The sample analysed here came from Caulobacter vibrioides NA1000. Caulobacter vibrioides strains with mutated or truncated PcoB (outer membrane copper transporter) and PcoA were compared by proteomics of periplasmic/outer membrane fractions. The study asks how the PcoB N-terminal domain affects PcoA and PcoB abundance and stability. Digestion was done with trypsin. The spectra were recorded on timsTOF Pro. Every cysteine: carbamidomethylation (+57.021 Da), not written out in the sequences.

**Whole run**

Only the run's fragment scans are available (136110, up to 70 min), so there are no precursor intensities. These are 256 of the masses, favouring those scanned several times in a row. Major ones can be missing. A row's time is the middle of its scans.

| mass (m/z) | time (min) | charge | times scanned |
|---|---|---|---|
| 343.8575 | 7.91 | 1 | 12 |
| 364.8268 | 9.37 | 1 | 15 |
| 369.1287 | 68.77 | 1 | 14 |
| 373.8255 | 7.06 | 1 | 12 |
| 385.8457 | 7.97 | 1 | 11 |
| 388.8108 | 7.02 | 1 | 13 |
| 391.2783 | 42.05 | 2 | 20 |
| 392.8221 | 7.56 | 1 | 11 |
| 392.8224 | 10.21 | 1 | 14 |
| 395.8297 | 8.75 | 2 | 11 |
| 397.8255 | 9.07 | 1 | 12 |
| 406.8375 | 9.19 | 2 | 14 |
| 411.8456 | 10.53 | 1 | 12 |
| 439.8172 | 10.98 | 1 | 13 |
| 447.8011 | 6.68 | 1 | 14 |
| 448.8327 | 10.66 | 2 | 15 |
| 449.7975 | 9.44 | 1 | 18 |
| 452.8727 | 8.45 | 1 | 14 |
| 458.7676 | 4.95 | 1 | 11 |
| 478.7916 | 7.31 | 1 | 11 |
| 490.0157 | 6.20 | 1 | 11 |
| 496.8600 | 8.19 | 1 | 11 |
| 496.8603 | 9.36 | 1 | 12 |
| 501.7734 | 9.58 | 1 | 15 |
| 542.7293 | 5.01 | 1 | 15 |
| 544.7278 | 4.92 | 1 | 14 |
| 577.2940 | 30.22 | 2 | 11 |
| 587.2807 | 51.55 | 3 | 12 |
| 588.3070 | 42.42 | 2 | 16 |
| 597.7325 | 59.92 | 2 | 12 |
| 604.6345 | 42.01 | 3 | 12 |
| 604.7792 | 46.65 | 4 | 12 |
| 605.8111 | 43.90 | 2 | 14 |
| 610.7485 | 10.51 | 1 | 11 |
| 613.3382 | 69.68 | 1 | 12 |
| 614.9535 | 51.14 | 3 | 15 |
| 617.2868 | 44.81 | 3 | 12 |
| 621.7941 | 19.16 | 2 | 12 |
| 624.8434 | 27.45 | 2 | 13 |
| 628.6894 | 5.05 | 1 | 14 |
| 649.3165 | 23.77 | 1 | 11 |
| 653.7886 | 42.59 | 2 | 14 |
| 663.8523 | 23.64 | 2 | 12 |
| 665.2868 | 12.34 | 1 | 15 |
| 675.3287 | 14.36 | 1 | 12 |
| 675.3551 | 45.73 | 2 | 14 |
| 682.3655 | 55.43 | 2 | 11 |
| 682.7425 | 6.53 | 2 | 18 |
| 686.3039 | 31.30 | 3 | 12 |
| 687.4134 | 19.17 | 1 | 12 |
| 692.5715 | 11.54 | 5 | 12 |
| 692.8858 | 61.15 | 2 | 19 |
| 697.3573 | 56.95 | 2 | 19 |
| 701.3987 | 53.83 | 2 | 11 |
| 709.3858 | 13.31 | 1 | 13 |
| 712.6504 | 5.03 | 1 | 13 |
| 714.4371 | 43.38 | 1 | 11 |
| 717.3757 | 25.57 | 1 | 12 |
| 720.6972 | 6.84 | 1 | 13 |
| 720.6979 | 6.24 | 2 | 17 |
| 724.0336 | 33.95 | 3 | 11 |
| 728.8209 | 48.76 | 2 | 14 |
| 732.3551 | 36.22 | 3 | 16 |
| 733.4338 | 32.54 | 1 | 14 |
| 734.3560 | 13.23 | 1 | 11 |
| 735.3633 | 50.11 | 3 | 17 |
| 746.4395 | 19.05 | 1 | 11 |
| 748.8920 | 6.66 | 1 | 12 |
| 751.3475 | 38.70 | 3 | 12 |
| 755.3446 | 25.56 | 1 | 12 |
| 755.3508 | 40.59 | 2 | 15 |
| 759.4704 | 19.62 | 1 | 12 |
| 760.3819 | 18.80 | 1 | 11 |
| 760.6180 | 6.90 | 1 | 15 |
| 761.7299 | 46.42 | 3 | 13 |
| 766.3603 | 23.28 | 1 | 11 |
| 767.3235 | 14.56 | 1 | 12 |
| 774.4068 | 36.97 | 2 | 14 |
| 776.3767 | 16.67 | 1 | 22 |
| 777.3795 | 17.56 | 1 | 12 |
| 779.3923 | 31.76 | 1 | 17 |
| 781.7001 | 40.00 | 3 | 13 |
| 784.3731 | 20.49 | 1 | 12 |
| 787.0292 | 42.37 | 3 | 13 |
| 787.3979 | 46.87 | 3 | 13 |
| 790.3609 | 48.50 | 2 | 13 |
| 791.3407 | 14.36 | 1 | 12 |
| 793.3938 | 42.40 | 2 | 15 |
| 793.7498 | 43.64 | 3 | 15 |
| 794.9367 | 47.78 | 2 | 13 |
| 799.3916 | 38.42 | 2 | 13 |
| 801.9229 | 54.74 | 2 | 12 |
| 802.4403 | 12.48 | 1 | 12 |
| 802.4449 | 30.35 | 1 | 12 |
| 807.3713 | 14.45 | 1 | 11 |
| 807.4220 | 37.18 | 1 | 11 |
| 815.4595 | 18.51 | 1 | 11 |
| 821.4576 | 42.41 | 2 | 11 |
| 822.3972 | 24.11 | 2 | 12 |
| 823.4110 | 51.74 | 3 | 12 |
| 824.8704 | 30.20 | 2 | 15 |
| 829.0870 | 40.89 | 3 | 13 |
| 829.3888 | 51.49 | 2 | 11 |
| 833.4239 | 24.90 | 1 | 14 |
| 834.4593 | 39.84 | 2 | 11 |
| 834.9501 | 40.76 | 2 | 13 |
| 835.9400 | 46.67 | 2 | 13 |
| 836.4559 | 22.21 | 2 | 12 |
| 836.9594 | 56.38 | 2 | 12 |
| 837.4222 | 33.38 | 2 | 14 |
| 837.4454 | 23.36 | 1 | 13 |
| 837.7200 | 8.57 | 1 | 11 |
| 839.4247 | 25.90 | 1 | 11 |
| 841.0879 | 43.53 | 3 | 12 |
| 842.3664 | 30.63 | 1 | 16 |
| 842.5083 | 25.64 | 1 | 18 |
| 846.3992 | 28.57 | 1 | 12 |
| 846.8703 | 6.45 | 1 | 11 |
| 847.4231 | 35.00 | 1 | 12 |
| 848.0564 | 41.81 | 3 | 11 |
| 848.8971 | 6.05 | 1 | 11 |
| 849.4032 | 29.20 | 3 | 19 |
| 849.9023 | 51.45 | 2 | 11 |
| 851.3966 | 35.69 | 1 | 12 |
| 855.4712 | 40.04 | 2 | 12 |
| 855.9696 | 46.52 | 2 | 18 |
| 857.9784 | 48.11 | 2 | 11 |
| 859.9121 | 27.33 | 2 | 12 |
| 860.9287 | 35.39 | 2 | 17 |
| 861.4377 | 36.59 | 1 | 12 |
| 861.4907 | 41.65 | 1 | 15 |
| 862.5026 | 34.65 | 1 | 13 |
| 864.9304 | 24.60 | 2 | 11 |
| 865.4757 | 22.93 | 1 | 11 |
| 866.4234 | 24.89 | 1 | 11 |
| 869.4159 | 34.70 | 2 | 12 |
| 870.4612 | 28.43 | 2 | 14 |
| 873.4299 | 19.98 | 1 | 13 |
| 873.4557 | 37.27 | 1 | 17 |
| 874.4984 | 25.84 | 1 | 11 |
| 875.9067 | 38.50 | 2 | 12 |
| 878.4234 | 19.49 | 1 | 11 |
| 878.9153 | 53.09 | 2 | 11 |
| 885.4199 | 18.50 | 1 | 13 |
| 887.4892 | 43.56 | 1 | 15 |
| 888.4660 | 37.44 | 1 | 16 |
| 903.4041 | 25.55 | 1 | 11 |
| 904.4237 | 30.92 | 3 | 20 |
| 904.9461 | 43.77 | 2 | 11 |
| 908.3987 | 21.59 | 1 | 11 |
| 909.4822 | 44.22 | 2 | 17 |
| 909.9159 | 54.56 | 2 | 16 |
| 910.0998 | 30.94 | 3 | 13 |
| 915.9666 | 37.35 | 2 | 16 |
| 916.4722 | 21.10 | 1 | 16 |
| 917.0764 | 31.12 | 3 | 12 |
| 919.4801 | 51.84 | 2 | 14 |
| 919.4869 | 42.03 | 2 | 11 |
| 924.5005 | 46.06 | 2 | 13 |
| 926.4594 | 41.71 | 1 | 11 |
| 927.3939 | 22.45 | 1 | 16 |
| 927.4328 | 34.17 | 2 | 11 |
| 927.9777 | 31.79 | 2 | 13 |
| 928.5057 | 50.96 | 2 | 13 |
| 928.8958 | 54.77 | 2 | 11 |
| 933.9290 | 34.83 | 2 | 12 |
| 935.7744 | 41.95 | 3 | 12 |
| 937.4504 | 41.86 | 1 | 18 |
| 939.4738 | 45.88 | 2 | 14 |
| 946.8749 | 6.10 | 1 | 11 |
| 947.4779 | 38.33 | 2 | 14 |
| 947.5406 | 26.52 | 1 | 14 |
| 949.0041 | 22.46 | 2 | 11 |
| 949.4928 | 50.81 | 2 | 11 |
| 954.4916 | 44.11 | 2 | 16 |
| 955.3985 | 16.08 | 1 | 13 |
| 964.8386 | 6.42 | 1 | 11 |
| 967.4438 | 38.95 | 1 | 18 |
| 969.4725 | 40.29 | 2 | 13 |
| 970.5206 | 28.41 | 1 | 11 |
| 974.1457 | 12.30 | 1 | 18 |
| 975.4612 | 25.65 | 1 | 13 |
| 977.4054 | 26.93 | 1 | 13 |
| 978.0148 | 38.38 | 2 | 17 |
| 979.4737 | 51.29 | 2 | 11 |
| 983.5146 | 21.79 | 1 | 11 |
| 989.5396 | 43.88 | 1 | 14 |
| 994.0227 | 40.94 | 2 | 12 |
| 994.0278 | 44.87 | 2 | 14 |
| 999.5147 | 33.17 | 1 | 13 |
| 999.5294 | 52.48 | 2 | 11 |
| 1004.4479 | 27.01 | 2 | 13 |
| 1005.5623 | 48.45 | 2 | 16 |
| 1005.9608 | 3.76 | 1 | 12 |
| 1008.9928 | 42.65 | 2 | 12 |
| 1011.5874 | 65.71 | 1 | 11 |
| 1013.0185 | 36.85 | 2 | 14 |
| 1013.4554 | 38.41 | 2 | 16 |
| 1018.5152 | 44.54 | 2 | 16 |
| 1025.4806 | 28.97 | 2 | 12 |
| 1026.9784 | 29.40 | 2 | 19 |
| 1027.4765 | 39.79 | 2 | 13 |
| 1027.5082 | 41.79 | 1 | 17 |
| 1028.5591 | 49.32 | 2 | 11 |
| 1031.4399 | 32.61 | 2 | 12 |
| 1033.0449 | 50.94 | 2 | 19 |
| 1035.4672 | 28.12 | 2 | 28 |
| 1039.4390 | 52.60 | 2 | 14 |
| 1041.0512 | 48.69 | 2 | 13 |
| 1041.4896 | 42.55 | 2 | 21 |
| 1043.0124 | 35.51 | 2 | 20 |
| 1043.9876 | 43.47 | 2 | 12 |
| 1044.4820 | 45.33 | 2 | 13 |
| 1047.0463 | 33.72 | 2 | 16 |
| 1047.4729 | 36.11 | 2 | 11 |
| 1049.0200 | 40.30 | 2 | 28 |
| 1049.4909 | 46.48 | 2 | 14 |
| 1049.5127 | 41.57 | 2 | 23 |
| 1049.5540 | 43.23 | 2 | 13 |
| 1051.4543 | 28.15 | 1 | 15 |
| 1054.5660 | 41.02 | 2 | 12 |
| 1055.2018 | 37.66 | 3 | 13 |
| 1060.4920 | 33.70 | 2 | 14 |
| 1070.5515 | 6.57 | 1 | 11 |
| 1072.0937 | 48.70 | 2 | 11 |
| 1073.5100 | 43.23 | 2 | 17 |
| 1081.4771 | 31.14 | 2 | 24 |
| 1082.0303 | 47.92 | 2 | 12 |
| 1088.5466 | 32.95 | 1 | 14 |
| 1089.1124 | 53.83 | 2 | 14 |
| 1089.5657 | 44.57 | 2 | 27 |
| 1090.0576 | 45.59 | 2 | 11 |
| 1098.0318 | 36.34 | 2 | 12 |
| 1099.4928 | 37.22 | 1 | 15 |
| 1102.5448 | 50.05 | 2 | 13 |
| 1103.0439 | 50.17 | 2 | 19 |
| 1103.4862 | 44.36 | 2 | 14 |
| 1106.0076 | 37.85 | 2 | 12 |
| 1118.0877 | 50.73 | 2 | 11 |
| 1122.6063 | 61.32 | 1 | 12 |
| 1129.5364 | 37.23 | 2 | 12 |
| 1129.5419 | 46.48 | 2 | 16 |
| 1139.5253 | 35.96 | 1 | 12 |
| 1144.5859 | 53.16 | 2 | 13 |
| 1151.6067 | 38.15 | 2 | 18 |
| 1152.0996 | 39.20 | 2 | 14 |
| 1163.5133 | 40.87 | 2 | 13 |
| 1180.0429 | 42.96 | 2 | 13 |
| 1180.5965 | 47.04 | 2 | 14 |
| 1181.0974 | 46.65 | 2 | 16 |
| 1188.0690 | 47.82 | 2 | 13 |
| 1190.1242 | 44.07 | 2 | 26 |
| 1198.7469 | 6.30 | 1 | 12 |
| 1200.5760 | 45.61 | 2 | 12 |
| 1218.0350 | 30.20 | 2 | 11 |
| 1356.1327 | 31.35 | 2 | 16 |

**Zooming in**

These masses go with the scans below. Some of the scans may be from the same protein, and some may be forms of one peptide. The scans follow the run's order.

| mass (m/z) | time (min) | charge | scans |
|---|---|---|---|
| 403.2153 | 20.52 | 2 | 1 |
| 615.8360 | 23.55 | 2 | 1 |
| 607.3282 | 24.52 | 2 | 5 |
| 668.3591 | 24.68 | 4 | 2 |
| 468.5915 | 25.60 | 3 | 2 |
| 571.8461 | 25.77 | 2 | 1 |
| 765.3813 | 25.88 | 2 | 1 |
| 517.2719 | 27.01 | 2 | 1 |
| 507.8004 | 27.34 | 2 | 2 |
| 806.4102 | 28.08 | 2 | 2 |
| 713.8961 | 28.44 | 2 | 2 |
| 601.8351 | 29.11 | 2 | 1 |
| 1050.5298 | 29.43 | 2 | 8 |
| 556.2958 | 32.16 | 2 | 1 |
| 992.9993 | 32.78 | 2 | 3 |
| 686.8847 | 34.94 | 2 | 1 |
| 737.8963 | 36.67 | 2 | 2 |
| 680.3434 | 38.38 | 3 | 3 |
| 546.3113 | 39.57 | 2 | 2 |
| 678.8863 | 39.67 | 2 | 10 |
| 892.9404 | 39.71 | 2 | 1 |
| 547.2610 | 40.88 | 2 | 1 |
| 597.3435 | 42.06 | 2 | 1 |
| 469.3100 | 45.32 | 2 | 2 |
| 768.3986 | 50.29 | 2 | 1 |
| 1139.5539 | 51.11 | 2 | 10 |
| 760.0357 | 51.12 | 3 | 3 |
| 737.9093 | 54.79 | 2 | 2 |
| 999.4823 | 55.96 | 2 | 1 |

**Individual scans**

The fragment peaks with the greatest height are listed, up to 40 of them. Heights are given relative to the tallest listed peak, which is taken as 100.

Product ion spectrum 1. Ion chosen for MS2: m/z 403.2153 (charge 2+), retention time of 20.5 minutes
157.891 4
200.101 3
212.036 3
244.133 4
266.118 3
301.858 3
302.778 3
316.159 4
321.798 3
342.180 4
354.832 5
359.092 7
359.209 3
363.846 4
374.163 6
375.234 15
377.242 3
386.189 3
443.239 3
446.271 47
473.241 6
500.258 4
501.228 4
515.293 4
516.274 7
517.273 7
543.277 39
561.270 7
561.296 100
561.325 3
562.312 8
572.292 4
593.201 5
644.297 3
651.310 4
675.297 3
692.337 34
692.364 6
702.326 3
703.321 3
Peak identities: y(3) +LSR = 375.234; y(4) +A = 446.271; y(5) +D = 561.296; y(6) +M = 692.337
Sequences that fit:
1. IMDALSR [very strong, 98%]
Protein: Guanylate kinase (gmk, Q9A7N9)

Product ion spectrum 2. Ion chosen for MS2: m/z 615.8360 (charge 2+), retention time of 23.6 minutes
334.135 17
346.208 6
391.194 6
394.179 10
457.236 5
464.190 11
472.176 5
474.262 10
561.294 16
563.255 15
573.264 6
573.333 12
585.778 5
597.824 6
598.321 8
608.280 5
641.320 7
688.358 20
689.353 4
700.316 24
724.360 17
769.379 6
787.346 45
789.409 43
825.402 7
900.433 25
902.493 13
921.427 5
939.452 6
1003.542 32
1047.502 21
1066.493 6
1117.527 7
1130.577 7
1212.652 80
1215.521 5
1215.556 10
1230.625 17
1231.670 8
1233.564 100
Peak identities: y(3) +QAK = 346.208; y(4) +Q = 474.262; y(5) +V = 573.333; y(6) +D = 688.358; y(7) +T = 789.409; y(8) +L = 902.493; y(9) +T = 1003.542; y(4)-NH3 = 457.236; b(6)-NH3 = 641.320
Sequences that fit:
1. QVTLTDVQQAK [very strong, 99%]
Protein: Type I secretion outer membrane protein RsaFa (rsaFa, A0A0H3C731)

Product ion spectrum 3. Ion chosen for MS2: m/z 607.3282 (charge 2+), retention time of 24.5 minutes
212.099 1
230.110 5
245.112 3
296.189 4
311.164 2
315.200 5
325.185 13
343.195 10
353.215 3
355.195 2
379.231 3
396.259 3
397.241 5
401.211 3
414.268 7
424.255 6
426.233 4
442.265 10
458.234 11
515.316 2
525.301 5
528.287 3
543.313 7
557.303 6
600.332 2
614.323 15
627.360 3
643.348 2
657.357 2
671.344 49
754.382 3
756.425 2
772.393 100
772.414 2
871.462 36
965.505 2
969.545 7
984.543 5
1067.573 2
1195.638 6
Peak identities: no assignments
Sequences that fit: unknown

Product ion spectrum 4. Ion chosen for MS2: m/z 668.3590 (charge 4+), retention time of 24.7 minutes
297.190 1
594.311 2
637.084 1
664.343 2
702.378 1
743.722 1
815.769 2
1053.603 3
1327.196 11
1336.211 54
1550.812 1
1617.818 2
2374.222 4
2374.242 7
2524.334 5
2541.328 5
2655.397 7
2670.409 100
Peak identities: y(10) = 1053.603; y(15) = 1550.812; y(20)^3 = 702.378; y(23) +PGD = 2374.242; y(23)^4 = 594.311; y(24)^3 +A = 815.769; b(3) +KPA = 297.190; b(16) = 1617.818; b(25) = 2524.334; precursor = 2670.409
Sequences that fit:
1. KPAPGDTSPIRPPSSELPARPVSADK [weak, 60%]
2. anything else [weak, 40%]
Protein: Type I secretion outer membrane protein RsaFa (rsaFa, A0A0H3C731), if the peptide is right

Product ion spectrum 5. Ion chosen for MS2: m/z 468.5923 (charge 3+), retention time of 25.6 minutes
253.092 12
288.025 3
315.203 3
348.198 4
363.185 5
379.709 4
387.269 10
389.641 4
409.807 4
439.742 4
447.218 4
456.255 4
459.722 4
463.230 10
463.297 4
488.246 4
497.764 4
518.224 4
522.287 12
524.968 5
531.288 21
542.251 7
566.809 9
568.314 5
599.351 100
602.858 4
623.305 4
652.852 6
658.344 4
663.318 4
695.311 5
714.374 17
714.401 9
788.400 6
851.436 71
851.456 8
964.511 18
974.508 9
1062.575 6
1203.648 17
Peak identities: y(3) +VIR = 387.269; y(5) +PD = 599.351; y(6) +D = 714.374; y(7) +H = 851.436; y(8) +I = 964.511; y(9)^2 +P = 531.288; y(10)^2 +A = 566.809; y(11) +A = 1203.648; y(12)^2 +T = 652.852; y(9)-H2O^2 = 522.287; internal HD = 253.092; internal PIHD = 463.230
Sequences that fit:
1. VTAAPIHDPDVIR [very strong, 99%]
Protein: Malonyl CoA-acyl carrier protein transacylase (CCNA_01746, A0A0H3C853)

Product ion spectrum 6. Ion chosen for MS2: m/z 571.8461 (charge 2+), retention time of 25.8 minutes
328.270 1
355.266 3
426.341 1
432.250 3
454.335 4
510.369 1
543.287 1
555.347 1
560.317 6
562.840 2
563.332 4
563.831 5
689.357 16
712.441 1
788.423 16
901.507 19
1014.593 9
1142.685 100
Peak identities: y(4) = 432.250; y(5) +Q = 560.317; y(6) +E = 689.357; y(7) +V = 788.423; y(8) +L = 901.507; y(9) +L = 1014.593; b(3) +KLL = 355.266; b(4) +V = 454.335; y(5)-NH3 = 543.287; a(4) = 426.341; precursor-H2O^2 = 562.840; precursor-NH3^2 = 563.332; precursor = 1142.685; precursor-NH3^2 13C = 563.831
Sequences that fit:
1. KLLVEQVTGR [very strong, 99%]
Protein: Malonyl CoA-acyl carrier protein transacylase (CCNA_01746, A0A0H3C853)

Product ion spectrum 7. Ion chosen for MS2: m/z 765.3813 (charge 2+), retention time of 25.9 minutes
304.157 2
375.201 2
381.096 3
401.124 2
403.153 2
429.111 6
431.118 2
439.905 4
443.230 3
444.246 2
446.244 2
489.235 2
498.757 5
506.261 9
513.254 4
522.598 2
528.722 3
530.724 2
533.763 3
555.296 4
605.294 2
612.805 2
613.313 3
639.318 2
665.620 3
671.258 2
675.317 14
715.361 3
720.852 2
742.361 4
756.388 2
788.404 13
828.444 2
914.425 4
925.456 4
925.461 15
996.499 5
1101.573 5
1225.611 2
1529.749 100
Peak identities: y(2) +ER = 304.157; y(3) +A = 375.201; y(5) +YH = 675.317; y(6) +I = 788.404; y(7) +H = 925.461; y(8) +A = 996.499; y(8)^2 = 498.757; y(9)^2 +L = 555.296; y(10)^2 +D = 612.805; b(6) = 605.294; b(7) +H = 742.361; y(11)-H2O^2 = 639.318; y(12)-H2O^2 = 720.852; b(4)-H2O = 403.153; precursor = 1529.749
Sequences that fit:
1. AYADLAHIYHAER [very strong, 99%]
Protein: Guanylate kinase (gmk, Q9A7N9)

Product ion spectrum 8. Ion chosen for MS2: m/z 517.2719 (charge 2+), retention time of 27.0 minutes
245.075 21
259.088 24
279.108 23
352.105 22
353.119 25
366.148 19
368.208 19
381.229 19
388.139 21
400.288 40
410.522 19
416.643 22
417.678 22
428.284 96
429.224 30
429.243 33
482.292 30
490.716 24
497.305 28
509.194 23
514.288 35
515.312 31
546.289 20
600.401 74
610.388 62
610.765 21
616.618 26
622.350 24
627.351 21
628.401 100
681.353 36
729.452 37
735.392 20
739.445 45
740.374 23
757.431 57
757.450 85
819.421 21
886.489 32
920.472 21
Peak identities: b(4) = 428.284; b(5) +S = 515.312; b(6) +L = 628.401; b(7) +E = 757.450; b(8) +E = 886.489; y(2)-H2O = 259.088; y(3)-H2O = 388.139; b(5)-H2O = 497.305; b(6)-H2O = 610.388; b(7)-H2O = 739.445; a(4) = 400.288; a(7) = 729.452
Sequences that fit:
1. KSLVSLEEE [moderate, 75%]
2. KSLVSIEEE [very weak, 25%]
Mass alone cannot separate the I and L versions.
Protein: Type I secretion outer membrane protein RsaFa (rsaFa, A0A0H3C731)

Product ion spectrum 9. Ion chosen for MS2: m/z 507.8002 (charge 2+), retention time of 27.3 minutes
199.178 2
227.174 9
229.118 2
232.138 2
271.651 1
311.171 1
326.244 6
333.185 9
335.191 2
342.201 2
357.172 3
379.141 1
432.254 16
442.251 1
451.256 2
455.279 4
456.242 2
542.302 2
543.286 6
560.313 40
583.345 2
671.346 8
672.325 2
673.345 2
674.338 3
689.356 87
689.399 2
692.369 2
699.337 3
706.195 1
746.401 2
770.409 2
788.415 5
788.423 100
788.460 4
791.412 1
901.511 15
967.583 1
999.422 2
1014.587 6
Compared with scan 6, the neutral mass is about 128.09 Da lighter. Recurring here: that scan's y(4), y(5), y(6), y(7) and y(8). Shifted by that mass: that scan's b(3) to 227.174 (b(2) here), b(4) to 326.244 (b(3) here).
Peak identities: y(2) +GR = 232.138; y(3) +T = 333.185; y(4) +V = 432.254; y(5) +Q = 560.313; y(6) +E = 689.356; y(7) +V = 788.423; y(8) +L = 901.511; y(8)^2 = 451.256; b(2) +LL = 227.174; b(3) +V = 326.244; b(4) +E = 455.279; b(5) +Q = 583.345; y(5)-H2O = 542.302; y(5)-NH3 = 543.286; y(5)-H2O^2 = 271.651; y(6)-H2O = 671.346; y(6)-NH3 = 672.325; y(7)-H2O = 770.409; y(8)-H2O^2 = 442.251; a(2) = 199.178; precursor = 1014.587; internal VE = 229.118; internal LVE = 342.201; internal VEQV = 456.242
Sequences that fit:
1. LLVEQVTGR [very strong, 99%]
Protein: Malonyl CoA-acyl carrier protein transacylase (CCNA_01746, A0A0H3C853)

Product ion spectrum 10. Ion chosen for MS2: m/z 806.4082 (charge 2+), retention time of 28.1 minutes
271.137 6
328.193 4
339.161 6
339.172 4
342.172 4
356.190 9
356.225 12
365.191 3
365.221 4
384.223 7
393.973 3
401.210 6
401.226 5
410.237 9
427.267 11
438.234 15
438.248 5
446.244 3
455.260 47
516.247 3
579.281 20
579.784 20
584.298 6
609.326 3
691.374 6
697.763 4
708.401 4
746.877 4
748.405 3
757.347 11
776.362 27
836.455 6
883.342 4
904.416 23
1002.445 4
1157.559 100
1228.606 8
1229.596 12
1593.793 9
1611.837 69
Peak identities: y(3) +PER = 401.210; y(4) +D = 516.247; y(6) +PY = 776.362; y(7) +Q = 904.416; y(10) +PGV = 1157.559; y(10)^2 = 579.281; y(11) +A = 1228.606; b(3) +VGN = 271.137; b(4) +L = 384.223; b(5) +A = 455.260; b(7) +PG = 609.326; b(8) +V = 708.401; b(9) +Q = 836.455; b(5)-NH3 = 438.234; b(8)-NH3 = 691.374; a(5) = 427.267; internal GNLA = 356.190; y(10)^2 13C = 579.784
Sequences that fit:
1. VGNLAPGVQPYDPER [very strong, 99%]
Protein: Type I secretion outer membrane protein RsaFa (rsaFa, A0A0H3C731)

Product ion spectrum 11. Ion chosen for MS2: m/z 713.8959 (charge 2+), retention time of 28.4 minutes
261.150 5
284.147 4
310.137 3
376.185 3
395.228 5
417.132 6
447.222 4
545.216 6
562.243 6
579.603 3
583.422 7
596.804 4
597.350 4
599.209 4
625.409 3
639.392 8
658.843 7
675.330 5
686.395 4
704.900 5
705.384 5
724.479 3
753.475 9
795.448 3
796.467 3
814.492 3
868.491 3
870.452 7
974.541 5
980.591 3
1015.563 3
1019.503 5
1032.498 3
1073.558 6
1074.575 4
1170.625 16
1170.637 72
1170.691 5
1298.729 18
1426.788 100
Peak identities: y(3) +DNK = 376.185; y(4) +A = 447.222; y(5) +D = 562.243; y(6) +L = 675.330; y(11) = 1170.637; y(12) +K = 1298.729; b(7) = 639.392; b(10) +LLD = 980.591; y(5)-NH3 = 545.216; precursor-H2O^2 = 704.900; precursor-NH3^2 = 705.384; precursor = 1426.788
Sequences that fit:
1. GAKPTALLLDADNK [very strong, 99%]
Protein: Thiol-disulfide isomerase and thioredoxin (CCNA_00220, A0A0H3C425)

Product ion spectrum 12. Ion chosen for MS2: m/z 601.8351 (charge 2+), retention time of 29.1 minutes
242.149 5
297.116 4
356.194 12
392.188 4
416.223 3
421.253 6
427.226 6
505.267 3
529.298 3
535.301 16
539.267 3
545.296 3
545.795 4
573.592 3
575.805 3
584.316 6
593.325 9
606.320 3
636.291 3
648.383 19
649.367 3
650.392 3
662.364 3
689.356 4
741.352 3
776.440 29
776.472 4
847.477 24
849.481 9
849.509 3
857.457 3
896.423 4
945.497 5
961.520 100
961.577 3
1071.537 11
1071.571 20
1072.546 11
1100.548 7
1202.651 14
Peak identities: y(3) +FVR = 421.253; y(4) +N = 535.301; y(5) +I = 648.383; y(6) +Q = 776.440; y(7) +A = 847.477; y(8) +N = 961.520; y(9)^2 +Q = 545.296; b(2) +LQ = 242.149; b(3) +N = 356.194; b(4) +A = 427.226; y(9)-NH3 = 1072.546; precursor-NH3^2 = 593.325; y(9)^2 13C = 545.795
Sequences that fit:
1. LQNAQINFVR [very strong, 99%]
Protein: Type I secretion outer membrane protein RsaFa (rsaFa, A0A0H3C731)

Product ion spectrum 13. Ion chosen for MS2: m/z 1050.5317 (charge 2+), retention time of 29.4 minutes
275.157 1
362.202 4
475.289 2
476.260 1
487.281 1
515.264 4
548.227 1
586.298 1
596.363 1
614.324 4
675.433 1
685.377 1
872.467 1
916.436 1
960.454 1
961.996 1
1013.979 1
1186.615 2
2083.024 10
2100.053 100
Peak identities: y(4) = 362.202; y(5) +I = 475.289; y(12) = 1186.615; b(5) = 515.264; b(6) +V = 614.324; b(7) +A = 685.377; precursor = 2100.053
Sequences that fit:
1. VGVCVVANDNNNGNVVISGAK [strong, 90%]
Protein: Malonyl CoA-acyl carrier protein transacylase (CCNA_01746, A0A0H3C853)

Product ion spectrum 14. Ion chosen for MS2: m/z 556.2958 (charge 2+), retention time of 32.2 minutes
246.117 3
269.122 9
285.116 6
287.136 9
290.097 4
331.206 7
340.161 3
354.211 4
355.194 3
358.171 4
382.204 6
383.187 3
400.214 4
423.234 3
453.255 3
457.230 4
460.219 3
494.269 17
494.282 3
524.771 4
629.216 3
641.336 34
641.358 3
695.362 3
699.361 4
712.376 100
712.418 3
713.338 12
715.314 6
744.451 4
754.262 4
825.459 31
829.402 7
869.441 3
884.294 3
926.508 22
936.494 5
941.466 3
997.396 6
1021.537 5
Peak identities: y(3) +GVR = 331.206; y(4) +Y = 494.269; y(5) +F = 641.336; y(6) +A = 712.376; y(7) +I = 825.459; y(8) +T = 926.508; b(3) +ANT = 287.136; b(4) +I = 400.214; y(6)-NH3 = 695.362; b(3)-H2O = 269.122; b(4)-H2O = 382.204; b(4)-NH3 = 383.187
Sequences that fit:
1. ANTIAFYGVR [very strong, 99%]
Protein: Type I secretion outer membrane protein RsaFa (rsaFa, A0A0H3C731)

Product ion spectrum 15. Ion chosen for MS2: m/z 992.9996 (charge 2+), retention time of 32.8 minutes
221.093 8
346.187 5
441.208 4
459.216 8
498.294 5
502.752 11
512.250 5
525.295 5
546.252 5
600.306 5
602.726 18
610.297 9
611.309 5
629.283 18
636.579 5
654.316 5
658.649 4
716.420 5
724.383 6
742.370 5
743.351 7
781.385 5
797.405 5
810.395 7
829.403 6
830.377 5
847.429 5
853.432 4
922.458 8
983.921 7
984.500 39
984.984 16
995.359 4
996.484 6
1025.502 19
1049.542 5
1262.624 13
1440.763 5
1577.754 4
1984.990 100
Peak identities: y(3) +NGR = 346.187; y(5) +YT = 610.297; y(7) +SL = 810.395; y(9) +SQ = 1025.502; b(5) = 459.216; b(6) +S = 546.252; b(9) +TLS = 847.429; b(13) = 1262.624; b(5)-H2O = 441.208; b(7)-H2O = 629.283; b(8)-H2O = 742.370; b(8)-NH3 = 743.351; b(9)-H2O = 829.403; b(9)-NH3 = 830.377; precursor-NH3^2 = 984.500; precursor = 1984.990
Sequences that fit:
1. AASQTSTLSLSQSLYTNGR [strong, 90%]
Protein: Type I secretion outer membrane protein RsaFa (rsaFa, A0A0H3C731)

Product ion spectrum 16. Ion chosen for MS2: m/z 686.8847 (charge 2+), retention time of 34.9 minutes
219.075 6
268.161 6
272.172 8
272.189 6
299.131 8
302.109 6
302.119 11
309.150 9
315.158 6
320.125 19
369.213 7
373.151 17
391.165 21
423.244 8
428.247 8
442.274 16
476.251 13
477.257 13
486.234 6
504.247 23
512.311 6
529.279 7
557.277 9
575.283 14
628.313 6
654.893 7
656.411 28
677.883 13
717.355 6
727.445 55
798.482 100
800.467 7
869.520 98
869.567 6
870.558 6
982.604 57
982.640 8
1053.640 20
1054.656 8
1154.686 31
Peak identities: y(2) +PR = 272.172; y(4) +VA = 442.274; y(6) +TI = 656.411; y(7) +A = 727.445; y(8) +A = 798.482; y(9) +A = 869.520; y(10) +L = 982.604; y(11) +A = 1053.640; y(12) +T = 1154.686; b(3) +M(+15.99)AT = 320.125; b(4) +A = 391.165; b(5) +L = 504.247; b(6) +A = 575.283; b(8) +AA = 717.355; b(3)-H2O = 302.119; b(4)-H2O = 373.151; b(5)-H2O = 486.234; b(6)-H2O = 557.277; b(7)-H2O = 628.313; a(5) = 476.251; precursor-H2O^2 = 677.883
Sequences that fit:
1. M(+15.99)ATALAAATIVAPR [very strong, 99%]
Protein: Malonyl CoA-acyl carrier protein transacylase (CCNA_01746, A0A0H3C853)

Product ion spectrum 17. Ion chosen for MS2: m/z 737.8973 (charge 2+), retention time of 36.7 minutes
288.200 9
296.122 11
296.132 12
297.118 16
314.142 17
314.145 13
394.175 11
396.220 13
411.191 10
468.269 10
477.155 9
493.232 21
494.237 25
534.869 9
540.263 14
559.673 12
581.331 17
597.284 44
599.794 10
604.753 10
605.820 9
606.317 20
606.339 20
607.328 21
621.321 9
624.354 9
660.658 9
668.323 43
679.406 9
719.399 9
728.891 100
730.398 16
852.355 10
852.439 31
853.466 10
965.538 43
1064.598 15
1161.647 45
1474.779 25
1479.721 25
Peak identities: y(4) = 540.263; y(5) +G = 597.284; y(6) +A = 668.323; y(8) +LA = 852.439; y(9) +L = 965.538; y(10) +V = 1064.598; y(11) +P = 1161.647; y(11)^2 = 581.331; b(3) +QAN = 314.145; b(4) +P = 411.191; b(3)-H2O = 296.132; b(3)-NH3 = 297.118; b(4)-NH3 = 394.175; b(5)-NH3 = 493.232; b(6)-NH3 = 606.317; b(7)-NH3 = 719.399; precursor-H2O^2 = 728.891; precursor = 1474.779
Sequences that fit:
1. QANPVLLAAGYTEK [very strong, 99%]
Protein: Type I secretion outer membrane protein RsaFa (rsaFa, A0A0H3C731)

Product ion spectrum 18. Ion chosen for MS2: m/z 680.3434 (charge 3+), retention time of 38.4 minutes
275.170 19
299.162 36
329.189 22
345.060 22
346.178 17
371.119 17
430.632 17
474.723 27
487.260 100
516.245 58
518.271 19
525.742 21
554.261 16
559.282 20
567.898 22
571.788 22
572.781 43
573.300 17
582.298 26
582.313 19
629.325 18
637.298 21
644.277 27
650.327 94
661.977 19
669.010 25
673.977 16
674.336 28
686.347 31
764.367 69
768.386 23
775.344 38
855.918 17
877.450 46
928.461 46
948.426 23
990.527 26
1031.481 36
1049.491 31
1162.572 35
Peak identities: no assignments
Sequences that fit: none found

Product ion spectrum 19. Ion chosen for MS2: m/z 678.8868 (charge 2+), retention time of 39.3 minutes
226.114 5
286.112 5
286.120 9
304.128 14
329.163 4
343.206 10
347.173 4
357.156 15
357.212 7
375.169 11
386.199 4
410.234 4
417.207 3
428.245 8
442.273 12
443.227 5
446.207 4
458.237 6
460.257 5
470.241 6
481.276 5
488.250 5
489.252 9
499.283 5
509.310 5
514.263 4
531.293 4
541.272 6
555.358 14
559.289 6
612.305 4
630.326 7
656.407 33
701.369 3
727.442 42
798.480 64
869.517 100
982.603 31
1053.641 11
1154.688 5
Against scan 16, this peptide measures about 16.00 Da lighter. The peaks in common include that scan's y(4), y(6), y(7), y(8), y(9), y(10), y(11) and y(12). Shifted by that mass: that scan's b(3) to 304.128, b(4) to 375.169, b(5) to 488.250, b(6) to 559.289, b(8) to 701.369.
Peak identities: y(3) +APR = 343.206; y(4) +V = 442.273; y(5) +I = 555.358; y(6) +T = 656.407; y(7) +A = 727.442; y(8) +A = 798.480; y(9) +A = 869.517; y(10) +L = 982.603; y(11) +A = 1053.641; y(12) +T = 1154.688; b(3) +MAT = 304.128; b(4) +A = 375.169; b(5) +L = 488.250; b(6) +A = 559.289; b(7) +A = 630.326; b(8) +A = 701.369; b(3)-H2O = 286.120; b(4)-H2O = 357.156; b(5)-H2O = 470.241; b(6)-H2O = 541.272; b(7)-H2O = 612.305; a(4) = 347.173; a(5) = 460.257; a(6) = 531.293; internal ATAL = 357.212
Sequences that fit:
1. MATALAAATIVAPR [very strong, 99%]
Protein: Malonyl CoA-acyl carrier protein transacylase (CCNA_01746, A0A0H3C853)

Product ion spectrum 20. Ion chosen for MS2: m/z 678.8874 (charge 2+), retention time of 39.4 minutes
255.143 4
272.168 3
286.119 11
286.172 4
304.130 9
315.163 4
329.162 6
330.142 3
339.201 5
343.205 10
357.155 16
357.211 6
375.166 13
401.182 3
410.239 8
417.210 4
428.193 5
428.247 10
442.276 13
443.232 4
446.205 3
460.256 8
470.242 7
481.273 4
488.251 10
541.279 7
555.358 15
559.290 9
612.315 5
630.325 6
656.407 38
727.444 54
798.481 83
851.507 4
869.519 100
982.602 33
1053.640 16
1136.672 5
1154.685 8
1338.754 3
Same precursor as scan 19 and at about the same time. The peaks in common include scan 19's y(5), y(6), y(7), y(8), y(9), y(10), y(11) and y(12).
Peak identities: y(2) +PR = 272.168; y(3) +A = 343.205; y(4) +V = 442.276; y(5) +I = 555.358; y(6) +T = 656.407; y(7) +A = 727.444; y(8) +A = 798.481; y(9) +A = 869.519; y(10) +L = 982.602; y(11) +A = 1053.640; y(12) +T = 1154.685; b(3) +MAT = 304.130; b(4) +A = 375.166; b(5) +L = 488.251; b(6) +A = 559.290; b(7) +A = 630.325; y(2)-NH3 = 255.143; y(9)-H2O = 851.507; y(12)-H2O = 1136.672; b(3)-H2O = 286.119; b(4)-H2O = 357.155; b(5)-H2O = 470.242; b(6)-H2O = 541.279; b(7)-H2O = 612.315; a(5) = 460.256; internal AAAT = 315.163; internal ATAL = 357.211
Sequences that fit:
1. MATALAAATIVAPR [very strong, 99%]
Protein: Malonyl CoA-acyl carrier protein transacylase (CCNA_01746, A0A0H3C853)

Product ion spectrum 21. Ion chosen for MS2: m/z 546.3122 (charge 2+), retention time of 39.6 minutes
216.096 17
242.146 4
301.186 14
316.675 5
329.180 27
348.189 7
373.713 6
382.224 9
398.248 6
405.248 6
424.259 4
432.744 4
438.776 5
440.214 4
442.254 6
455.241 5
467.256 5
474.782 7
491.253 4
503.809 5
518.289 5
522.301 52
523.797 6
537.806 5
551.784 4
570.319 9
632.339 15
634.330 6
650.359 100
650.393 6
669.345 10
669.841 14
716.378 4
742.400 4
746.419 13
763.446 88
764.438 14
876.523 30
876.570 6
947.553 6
Peak identities: y(4) = 522.301; y(5) +Q = 650.359; y(6) +L = 763.446; y(6)^2 = 382.224; y(7) +I = 876.523; y(8) +A = 947.553; b(3) +SGA = 216.096; b(4) +I = 329.180; b(6) +LQ = 570.319; y(6)-NH3 = 746.419; y(6)-NH3^2 = 373.713; b(5)-H2O = 424.259; a(4) = 301.186; internal LQ = 242.146; internal YLA = 348.189
Sequences that fit:
1. SGAILQYLAR [very strong, 99%]
Protein: Glutathione S-transferase (CCNA_02516, A0A0H3CAQ4)

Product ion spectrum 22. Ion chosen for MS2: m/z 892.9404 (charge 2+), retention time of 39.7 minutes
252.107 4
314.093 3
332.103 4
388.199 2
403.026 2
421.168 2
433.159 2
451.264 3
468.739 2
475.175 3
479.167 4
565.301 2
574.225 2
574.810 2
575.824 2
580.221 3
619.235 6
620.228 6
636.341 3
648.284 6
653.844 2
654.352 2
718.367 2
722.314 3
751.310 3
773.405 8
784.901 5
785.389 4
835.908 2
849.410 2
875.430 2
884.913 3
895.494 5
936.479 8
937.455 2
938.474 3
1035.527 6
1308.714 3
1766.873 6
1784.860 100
Peak identities: y(3) +YLR = 451.264; y(4) +N = 565.301; y(5) +A = 636.341; y(6) +H = 773.405; y(7) +Y = 936.479; y(7)^2 = 468.739; y(8) +V = 1035.527; y(9)^2 +I = 574.810; y(11)^2 +TG = 653.844; y(13)^2 +DF = 784.901; b(3) +DTD = 332.103; b(4) +F = 479.167; b(5) +T = 580.221; b(8) +GIV = 849.410; y(12)-H2O^2 = 718.367; b(3)-H2O = 314.093; b(6)-H2O = 619.235; precursor = 1784.860; internal DFTG = 421.168
Sequences that fit:
1. DTDFTGIVYHANYLR [strong, 90%]
Protein: Short-chain acyl-CoA hydrolase (CCNA_03342, A0A0H3CC32)

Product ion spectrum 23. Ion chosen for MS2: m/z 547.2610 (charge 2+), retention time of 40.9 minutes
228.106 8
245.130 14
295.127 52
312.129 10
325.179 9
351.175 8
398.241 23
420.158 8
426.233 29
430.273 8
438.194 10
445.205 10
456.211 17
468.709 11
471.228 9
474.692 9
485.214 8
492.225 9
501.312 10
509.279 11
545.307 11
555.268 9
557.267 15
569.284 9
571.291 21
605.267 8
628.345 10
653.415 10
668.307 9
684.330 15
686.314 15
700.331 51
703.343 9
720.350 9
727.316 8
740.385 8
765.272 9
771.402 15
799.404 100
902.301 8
Peak identities: y(2) +FE = 295.127; y(7) = 720.350; b(2) +MI = 245.130; b(4) +EP = 471.228; b(7) +TAG = 700.331; b(8) +V = 799.404; a(8) = 771.402; internal PTAGV = 426.233
Sequences that fit:
1. MIEPTAGVFE [strong, 95%]
Protein: Short-chain acyl-CoA hydrolase (CCNA_03342, A0A0H3CC32)

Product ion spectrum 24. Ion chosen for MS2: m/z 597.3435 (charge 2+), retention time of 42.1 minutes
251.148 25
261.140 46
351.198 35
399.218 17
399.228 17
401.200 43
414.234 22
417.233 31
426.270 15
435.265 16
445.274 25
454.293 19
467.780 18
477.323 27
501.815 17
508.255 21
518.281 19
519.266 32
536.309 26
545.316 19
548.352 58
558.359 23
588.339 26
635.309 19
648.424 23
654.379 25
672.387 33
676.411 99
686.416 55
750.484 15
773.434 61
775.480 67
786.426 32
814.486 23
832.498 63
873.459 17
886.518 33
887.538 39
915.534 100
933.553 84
Peak identities: y(2) +LE = 261.140; y(5) +VGT = 518.281; b(2) +LH = 251.148; b(4) +LL = 477.323; b(5) +A = 548.352; b(6) +Q = 676.411; b(7) +V = 775.480; b(8) +G = 832.498; b(9) +T = 933.553; y(4)-H2O = 401.200; b(8)-H2O = 814.486; b(9)-H2O = 915.534; precursor-H2O^2 = 588.339; internal LLAQ = 426.270
Sequences that fit:
1. LHLLAQVGTLE [very strong, 99%]
Protein: Type I secretion outer membrane protein RsaFa (rsaFa, A0A0H3C731)

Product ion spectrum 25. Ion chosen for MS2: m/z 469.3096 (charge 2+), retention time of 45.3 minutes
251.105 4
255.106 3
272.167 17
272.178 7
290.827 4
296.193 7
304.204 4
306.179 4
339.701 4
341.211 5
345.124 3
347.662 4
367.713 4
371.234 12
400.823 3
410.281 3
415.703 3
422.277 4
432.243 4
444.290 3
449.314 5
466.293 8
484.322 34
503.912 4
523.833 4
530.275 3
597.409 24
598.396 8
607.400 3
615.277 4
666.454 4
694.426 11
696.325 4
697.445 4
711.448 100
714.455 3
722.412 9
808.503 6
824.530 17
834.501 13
Peak identities: y(2) +PR = 272.167; y(3) +V = 371.234; y(4) +L = 484.322; y(5) +L = 597.409; y(6) +N = 711.448; y(7) +L = 824.530; b(6) = 666.454; y(6)-NH3 = 694.426
Sequences that fit:
1. LLNLLVPR [very strong, 99%]
Protein: Uncharacterized protein (CCNA_03147, A0A0H3CE24)

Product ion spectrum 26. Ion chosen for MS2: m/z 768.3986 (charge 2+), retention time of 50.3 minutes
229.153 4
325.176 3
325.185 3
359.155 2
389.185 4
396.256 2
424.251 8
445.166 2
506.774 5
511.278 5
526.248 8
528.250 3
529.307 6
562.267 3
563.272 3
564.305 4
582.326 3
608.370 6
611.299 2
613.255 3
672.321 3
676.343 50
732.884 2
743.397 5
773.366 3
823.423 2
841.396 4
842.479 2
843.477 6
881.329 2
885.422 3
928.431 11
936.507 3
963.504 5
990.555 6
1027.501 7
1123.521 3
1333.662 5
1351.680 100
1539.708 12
Peak identities: y(2) +PL = 229.153; y(3) +C = 389.185; y(4) +H = 526.248; y(7) +APF = 841.396; y(8) +S = 928.431; y(9) +V = 1027.501; y(12) +PLN = 1351.680; y(12)^2 = 676.343; y(13)^2 +I = 732.884; b(6) = 608.370; y(10)-H2O = 1123.521; y(10)-H2O^2 = 562.267; y(12)-H2O = 1333.662; internal PLN = 325.185; internal PLNV = 424.251; internal FHC = 445.166; internal PLNVSA = 582.326
Sequences that fit:
1. AIPLNVSAPFHCPL [very strong, 99%]
Protein: Malonyl CoA-acyl carrier protein transacylase (CCNA_01746, A0A0H3C853)

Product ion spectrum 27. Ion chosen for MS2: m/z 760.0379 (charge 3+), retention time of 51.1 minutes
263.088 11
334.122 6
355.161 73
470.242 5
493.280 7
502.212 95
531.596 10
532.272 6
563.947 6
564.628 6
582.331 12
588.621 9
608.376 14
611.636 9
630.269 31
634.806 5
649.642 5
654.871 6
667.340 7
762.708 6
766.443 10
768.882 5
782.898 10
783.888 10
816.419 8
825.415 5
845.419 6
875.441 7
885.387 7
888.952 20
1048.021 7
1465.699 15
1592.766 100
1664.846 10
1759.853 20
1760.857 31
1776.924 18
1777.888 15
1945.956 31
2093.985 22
Peak identities: y(2) +DE = 263.088; y(3) +A = 334.122; y(5) +PA = 502.212; y(6) +Q = 630.269; y(16)^2 = 885.387; y(19) +PLN = 2093.985; b(6) = 608.376; b(8) +SA = 766.443; b(16) = 1776.924; b(16)^2 = 888.952; b(15)-NH3^2 = 816.419; b(16)-NH3 = 1759.853; internal PAAD = 355.161; internal PLMQ = 470.242; b(16)-NH3 13C = 1760.857
Sequences that fit:
1. AIPLNVSAPFHCPLMQPAADE [strong, 90%]
Protein: Malonyl CoA-acyl carrier protein transacylase (CCNA_01746, A0A0H3C853)

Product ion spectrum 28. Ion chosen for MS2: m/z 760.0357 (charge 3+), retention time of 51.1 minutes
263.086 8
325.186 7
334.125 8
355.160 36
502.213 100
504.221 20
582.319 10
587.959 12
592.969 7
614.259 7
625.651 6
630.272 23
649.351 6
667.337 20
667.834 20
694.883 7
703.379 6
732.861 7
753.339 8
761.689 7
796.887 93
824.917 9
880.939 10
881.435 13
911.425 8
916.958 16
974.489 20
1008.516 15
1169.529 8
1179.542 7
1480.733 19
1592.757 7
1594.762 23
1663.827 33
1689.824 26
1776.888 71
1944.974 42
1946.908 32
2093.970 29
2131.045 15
The same precursor as scan 27 and at about the same time. The peaks in common include that scan's b(16), y(2), y(3), y(5), y(6) and y(19).
Peak identities: y(2) +DE = 263.086; y(3) +A = 334.125; y(5) +PA = 502.213; y(6) +Q = 630.272; y(19) = 2093.970; b(15)^2 = 824.917; b(16) +Q = 1776.888; b(18) +PA = 1944.974; b(19)^2 +A = 1008.516; b(20) +D = 2131.045; internal PLN = 325.186; internal PAAD = 355.160; internal PLNVSA = 582.319
Sequences that fit:
1. AIPLNVSAPFHCPLMQPAADE [strong, 85%]
2. anything else [very weak, 15%]
Protein: Malonyl CoA-acyl carrier protein transacylase (CCNA_01746, A0A0H3C853)

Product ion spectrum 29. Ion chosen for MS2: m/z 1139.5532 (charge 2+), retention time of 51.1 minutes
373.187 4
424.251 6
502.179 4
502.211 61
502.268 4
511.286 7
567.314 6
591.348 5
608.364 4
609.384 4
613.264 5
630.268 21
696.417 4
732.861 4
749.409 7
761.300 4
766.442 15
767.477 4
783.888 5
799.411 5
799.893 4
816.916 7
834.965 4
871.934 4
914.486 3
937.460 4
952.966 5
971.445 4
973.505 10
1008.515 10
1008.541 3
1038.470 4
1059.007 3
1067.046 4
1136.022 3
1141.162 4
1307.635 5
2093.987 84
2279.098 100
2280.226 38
The same neutral mass as scan 27, at another charge and at about the same time. Shared peaks include that scan's b(6), b(8), y(5), y(6) and y(19).
Peak identities: y(5) = 502.211; y(6) +Q = 630.268; y(7) +M = 761.300; y(9) +PL = 971.445; y(19) = 2093.987; b(6) = 608.364; b(8) +SA = 766.442; b(12) = 1307.635; b(17)^2 = 937.460; b(19)^2 +AA = 1008.515; y(19)-H2O^2 = 1038.470; b(6)-NH3 = 591.348; b(8)-NH3 = 749.409; internal LMQ = 373.187; internal PLNV = 424.251; internal PLNVS = 511.286
Sequences that fit:
1. AIPLNVSAPFHCPLMQPAADE [strong, 90%]
Protein: Malonyl CoA-acyl carrier protein transacylase (CCNA_01746, A0A0H3C853)

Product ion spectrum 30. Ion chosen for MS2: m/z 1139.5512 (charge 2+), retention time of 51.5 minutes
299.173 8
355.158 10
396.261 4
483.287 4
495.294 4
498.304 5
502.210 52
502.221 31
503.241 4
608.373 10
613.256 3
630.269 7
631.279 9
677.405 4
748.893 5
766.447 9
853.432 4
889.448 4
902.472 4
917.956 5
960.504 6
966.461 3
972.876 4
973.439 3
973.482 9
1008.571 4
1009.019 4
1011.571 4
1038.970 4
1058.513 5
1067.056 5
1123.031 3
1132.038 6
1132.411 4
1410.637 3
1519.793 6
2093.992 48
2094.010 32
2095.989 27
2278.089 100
The same neutral mass as scan 28, at another charge and at about the same time. Recurring here: that scan's y(5), y(6) and y(19).
Peak identities: y(5) = 502.210; y(6) +Q = 630.269; y(19) = 2093.992; b(6) = 608.373; b(8) +SA = 766.447; y(19)-NH3^2 = 1038.970; b(7)-H2O = 677.405; precursor = 2278.089; internal PAAD = 355.158
Sequences that fit:
1. AIPLNVSAPFHCPLMQPAADE [moderate, 65%]
2. anything else [very weak, 35%]
Protein: Malonyl CoA-acyl carrier protein transacylase (CCNA_01746, A0A0H3C853), if the peptide is right

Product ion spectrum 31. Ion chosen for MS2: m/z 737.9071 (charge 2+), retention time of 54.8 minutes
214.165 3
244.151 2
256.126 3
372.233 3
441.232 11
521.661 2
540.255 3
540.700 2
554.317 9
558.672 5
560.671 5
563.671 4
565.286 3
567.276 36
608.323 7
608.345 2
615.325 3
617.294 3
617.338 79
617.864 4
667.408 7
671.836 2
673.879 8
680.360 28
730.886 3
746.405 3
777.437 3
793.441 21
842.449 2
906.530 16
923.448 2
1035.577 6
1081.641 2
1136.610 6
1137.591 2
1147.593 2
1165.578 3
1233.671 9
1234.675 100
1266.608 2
Peak identities: y(5) = 567.276; y(6) +I = 680.360; y(7) +I = 793.441; y(8) +L = 906.530; y(9) +E = 1035.577; y(10) +T = 1136.610; y(11) +P = 1233.671; y(11)^2 = 617.338; y(12)^2 +L = 673.879; internal LPTE = 441.232; internal PTELI = 554.317
Sequences that fit:
1. GALPTELIIGTFDK [very strong, 99%]
Protein: Type I secretion outer membrane protein RsaFa (rsaFa, A0A0H3C731)

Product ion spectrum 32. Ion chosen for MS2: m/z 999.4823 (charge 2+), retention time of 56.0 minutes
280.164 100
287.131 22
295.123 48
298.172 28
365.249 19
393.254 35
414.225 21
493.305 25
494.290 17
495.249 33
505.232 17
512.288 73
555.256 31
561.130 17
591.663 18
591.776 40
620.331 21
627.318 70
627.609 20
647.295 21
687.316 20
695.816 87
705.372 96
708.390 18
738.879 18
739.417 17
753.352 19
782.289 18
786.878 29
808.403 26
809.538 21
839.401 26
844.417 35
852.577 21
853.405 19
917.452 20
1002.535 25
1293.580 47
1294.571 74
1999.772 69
Peak identities: y(2) +FE = 295.123; y(4) +SI = 495.249; y(6) +PI = 705.372; b(5) = 512.288; b(6) +D = 627.318; b(8) +PD = 839.401; b(13) = 1293.580
Sequences that fit:
1. MPAIVDPDGPDGQPISIFE [strong, 90%]
Protein: Glutathione S-transferase (CCNA_02516, A0A0H3CAQ4)

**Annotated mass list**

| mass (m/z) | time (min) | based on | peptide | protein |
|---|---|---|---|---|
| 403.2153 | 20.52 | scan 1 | IMDALSR | gmk |
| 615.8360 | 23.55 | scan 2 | QVTLTDVQQAK | rsaFa |
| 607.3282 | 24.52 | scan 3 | unknown | - |
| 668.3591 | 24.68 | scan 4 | KPAPGDTSPIRPPSSELPARPVSADK (uncertain) | rsaFa, if the peptide is right |
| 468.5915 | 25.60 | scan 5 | VTAAPIHDPDVIR | Malonyl CoA-acyl carrier protein transacylase (A0A0H3C853) |
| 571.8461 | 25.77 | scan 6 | KLLVEQVTGR | Malonyl CoA-acyl carrier protein transacylase (A0A0H3C853) |
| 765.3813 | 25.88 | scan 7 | AYADLAHIYHAER | gmk |
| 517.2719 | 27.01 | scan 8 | KSLVSLEEE (I or L uncertain) | rsaFa |
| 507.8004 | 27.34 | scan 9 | LLVEQVTGR | Malonyl CoA-acyl carrier protein transacylase (A0A0H3C853) |
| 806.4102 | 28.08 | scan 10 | VGNLAPGVQPYDPER | rsaFa |
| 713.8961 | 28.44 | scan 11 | GAKPTALLLDADNK | Thiol-disulfide isomerase and thioredoxin (A0A0H3C425) |
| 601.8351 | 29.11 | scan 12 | LQNAQINFVR | rsaFa |
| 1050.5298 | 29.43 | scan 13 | VGVCVVANDNNNGNVVISGAK | Malonyl CoA-acyl carrier protein transacylase (A0A0H3C853) |
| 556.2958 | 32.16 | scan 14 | ANTIAFYGVR | rsaFa |
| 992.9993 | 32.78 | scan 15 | AASQTSTLSLSQSLYTNGR | rsaFa |
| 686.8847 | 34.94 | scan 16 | M(+15.99)ATALAAATIVAPR | Malonyl CoA-acyl carrier protein transacylase (A0A0H3C853) |
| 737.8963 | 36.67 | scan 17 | QANPVLLAAGYTEK | rsaFa |
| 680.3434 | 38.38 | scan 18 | unknown | - |
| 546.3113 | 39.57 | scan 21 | SGAILQYLAR | Glutathione S-transferase (A0A0H3CAQ4) |
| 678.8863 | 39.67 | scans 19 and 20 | MATALAAATIVAPR | Malonyl CoA-acyl carrier protein transacylase (A0A0H3C853) |
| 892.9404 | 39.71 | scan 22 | DTDFTGIVYHANYLR | Short-chain acyl-CoA hydrolase (A0A0H3CC32) |
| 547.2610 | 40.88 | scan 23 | MIEPTAGVFE | Short-chain acyl-CoA hydrolase (A0A0H3CC32) |
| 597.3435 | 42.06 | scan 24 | LHLLAQVGTLE | rsaFa |
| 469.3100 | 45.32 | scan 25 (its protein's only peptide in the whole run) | LLNLLVPR | Uncharacterized protein (A0A0H3CE24) (rests on one peptide) |
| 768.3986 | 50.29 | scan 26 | AIPLNVSAPFHCPL | Malonyl CoA-acyl carrier protein transacylase (A0A0H3C853) |
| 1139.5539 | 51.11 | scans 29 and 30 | AIPLNVSAPFHCPLMQPAADE | Malonyl CoA-acyl carrier protein transacylase (A0A0H3C853) |
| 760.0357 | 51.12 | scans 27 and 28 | AIPLNVSAPFHCPLMQPAADE | Malonyl CoA-acyl carrier protein transacylase (A0A0H3C853) |
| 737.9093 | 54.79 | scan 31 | GALPTELIIGTFDK | rsaFa |
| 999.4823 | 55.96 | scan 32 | MPAIVDPDGPDGQPISIFE | Glutathione S-transferase (A0A0H3CAQ4) |

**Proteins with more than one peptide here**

- Scans 1 and 7: 2 peptides of Guanylate kinase (gmk, Q9A7N9). These scans cover residues 93-99 and 180-192 of its 213 residues.
- Scans 2, 8, 10, 12, 14, 15, 17, 24 and 31: 9 peptides of Type I secretion outer membrane protein RsaFa (rsaFa, A0A0H3C731). These scans cover residues 96-114, 183-193, 250-263, 362-370, 373-382, 402-411, 421-446 and 455-468 of its 527 residues. Scan 4 may belong here too.
- Scans 5, 6, 9, 13, 16, 19, 20, 26, 27, 28 and 29: 7 peptides of Malonyl CoA-acyl carrier protein transacylase (CCNA_01746, A0A0H3C853). These scans cover residues 157-177, 194-228 and 235-257 of its 314 residues. Scan 30 may belong here too.
- Scans 21 and 32: 2 peptides of Glutathione S-transferase (CCNA_02516, A0A0H3CAQ4). These scans cover residues 55-83 of its 241 residues.
- Scans 22 and 23: 2 peptides of Short-chain acyl-CoA hydrolase (CCNA_03342, A0A0H3CC32). These scans cover residues 1-10 and 24-38 of its 147 residues.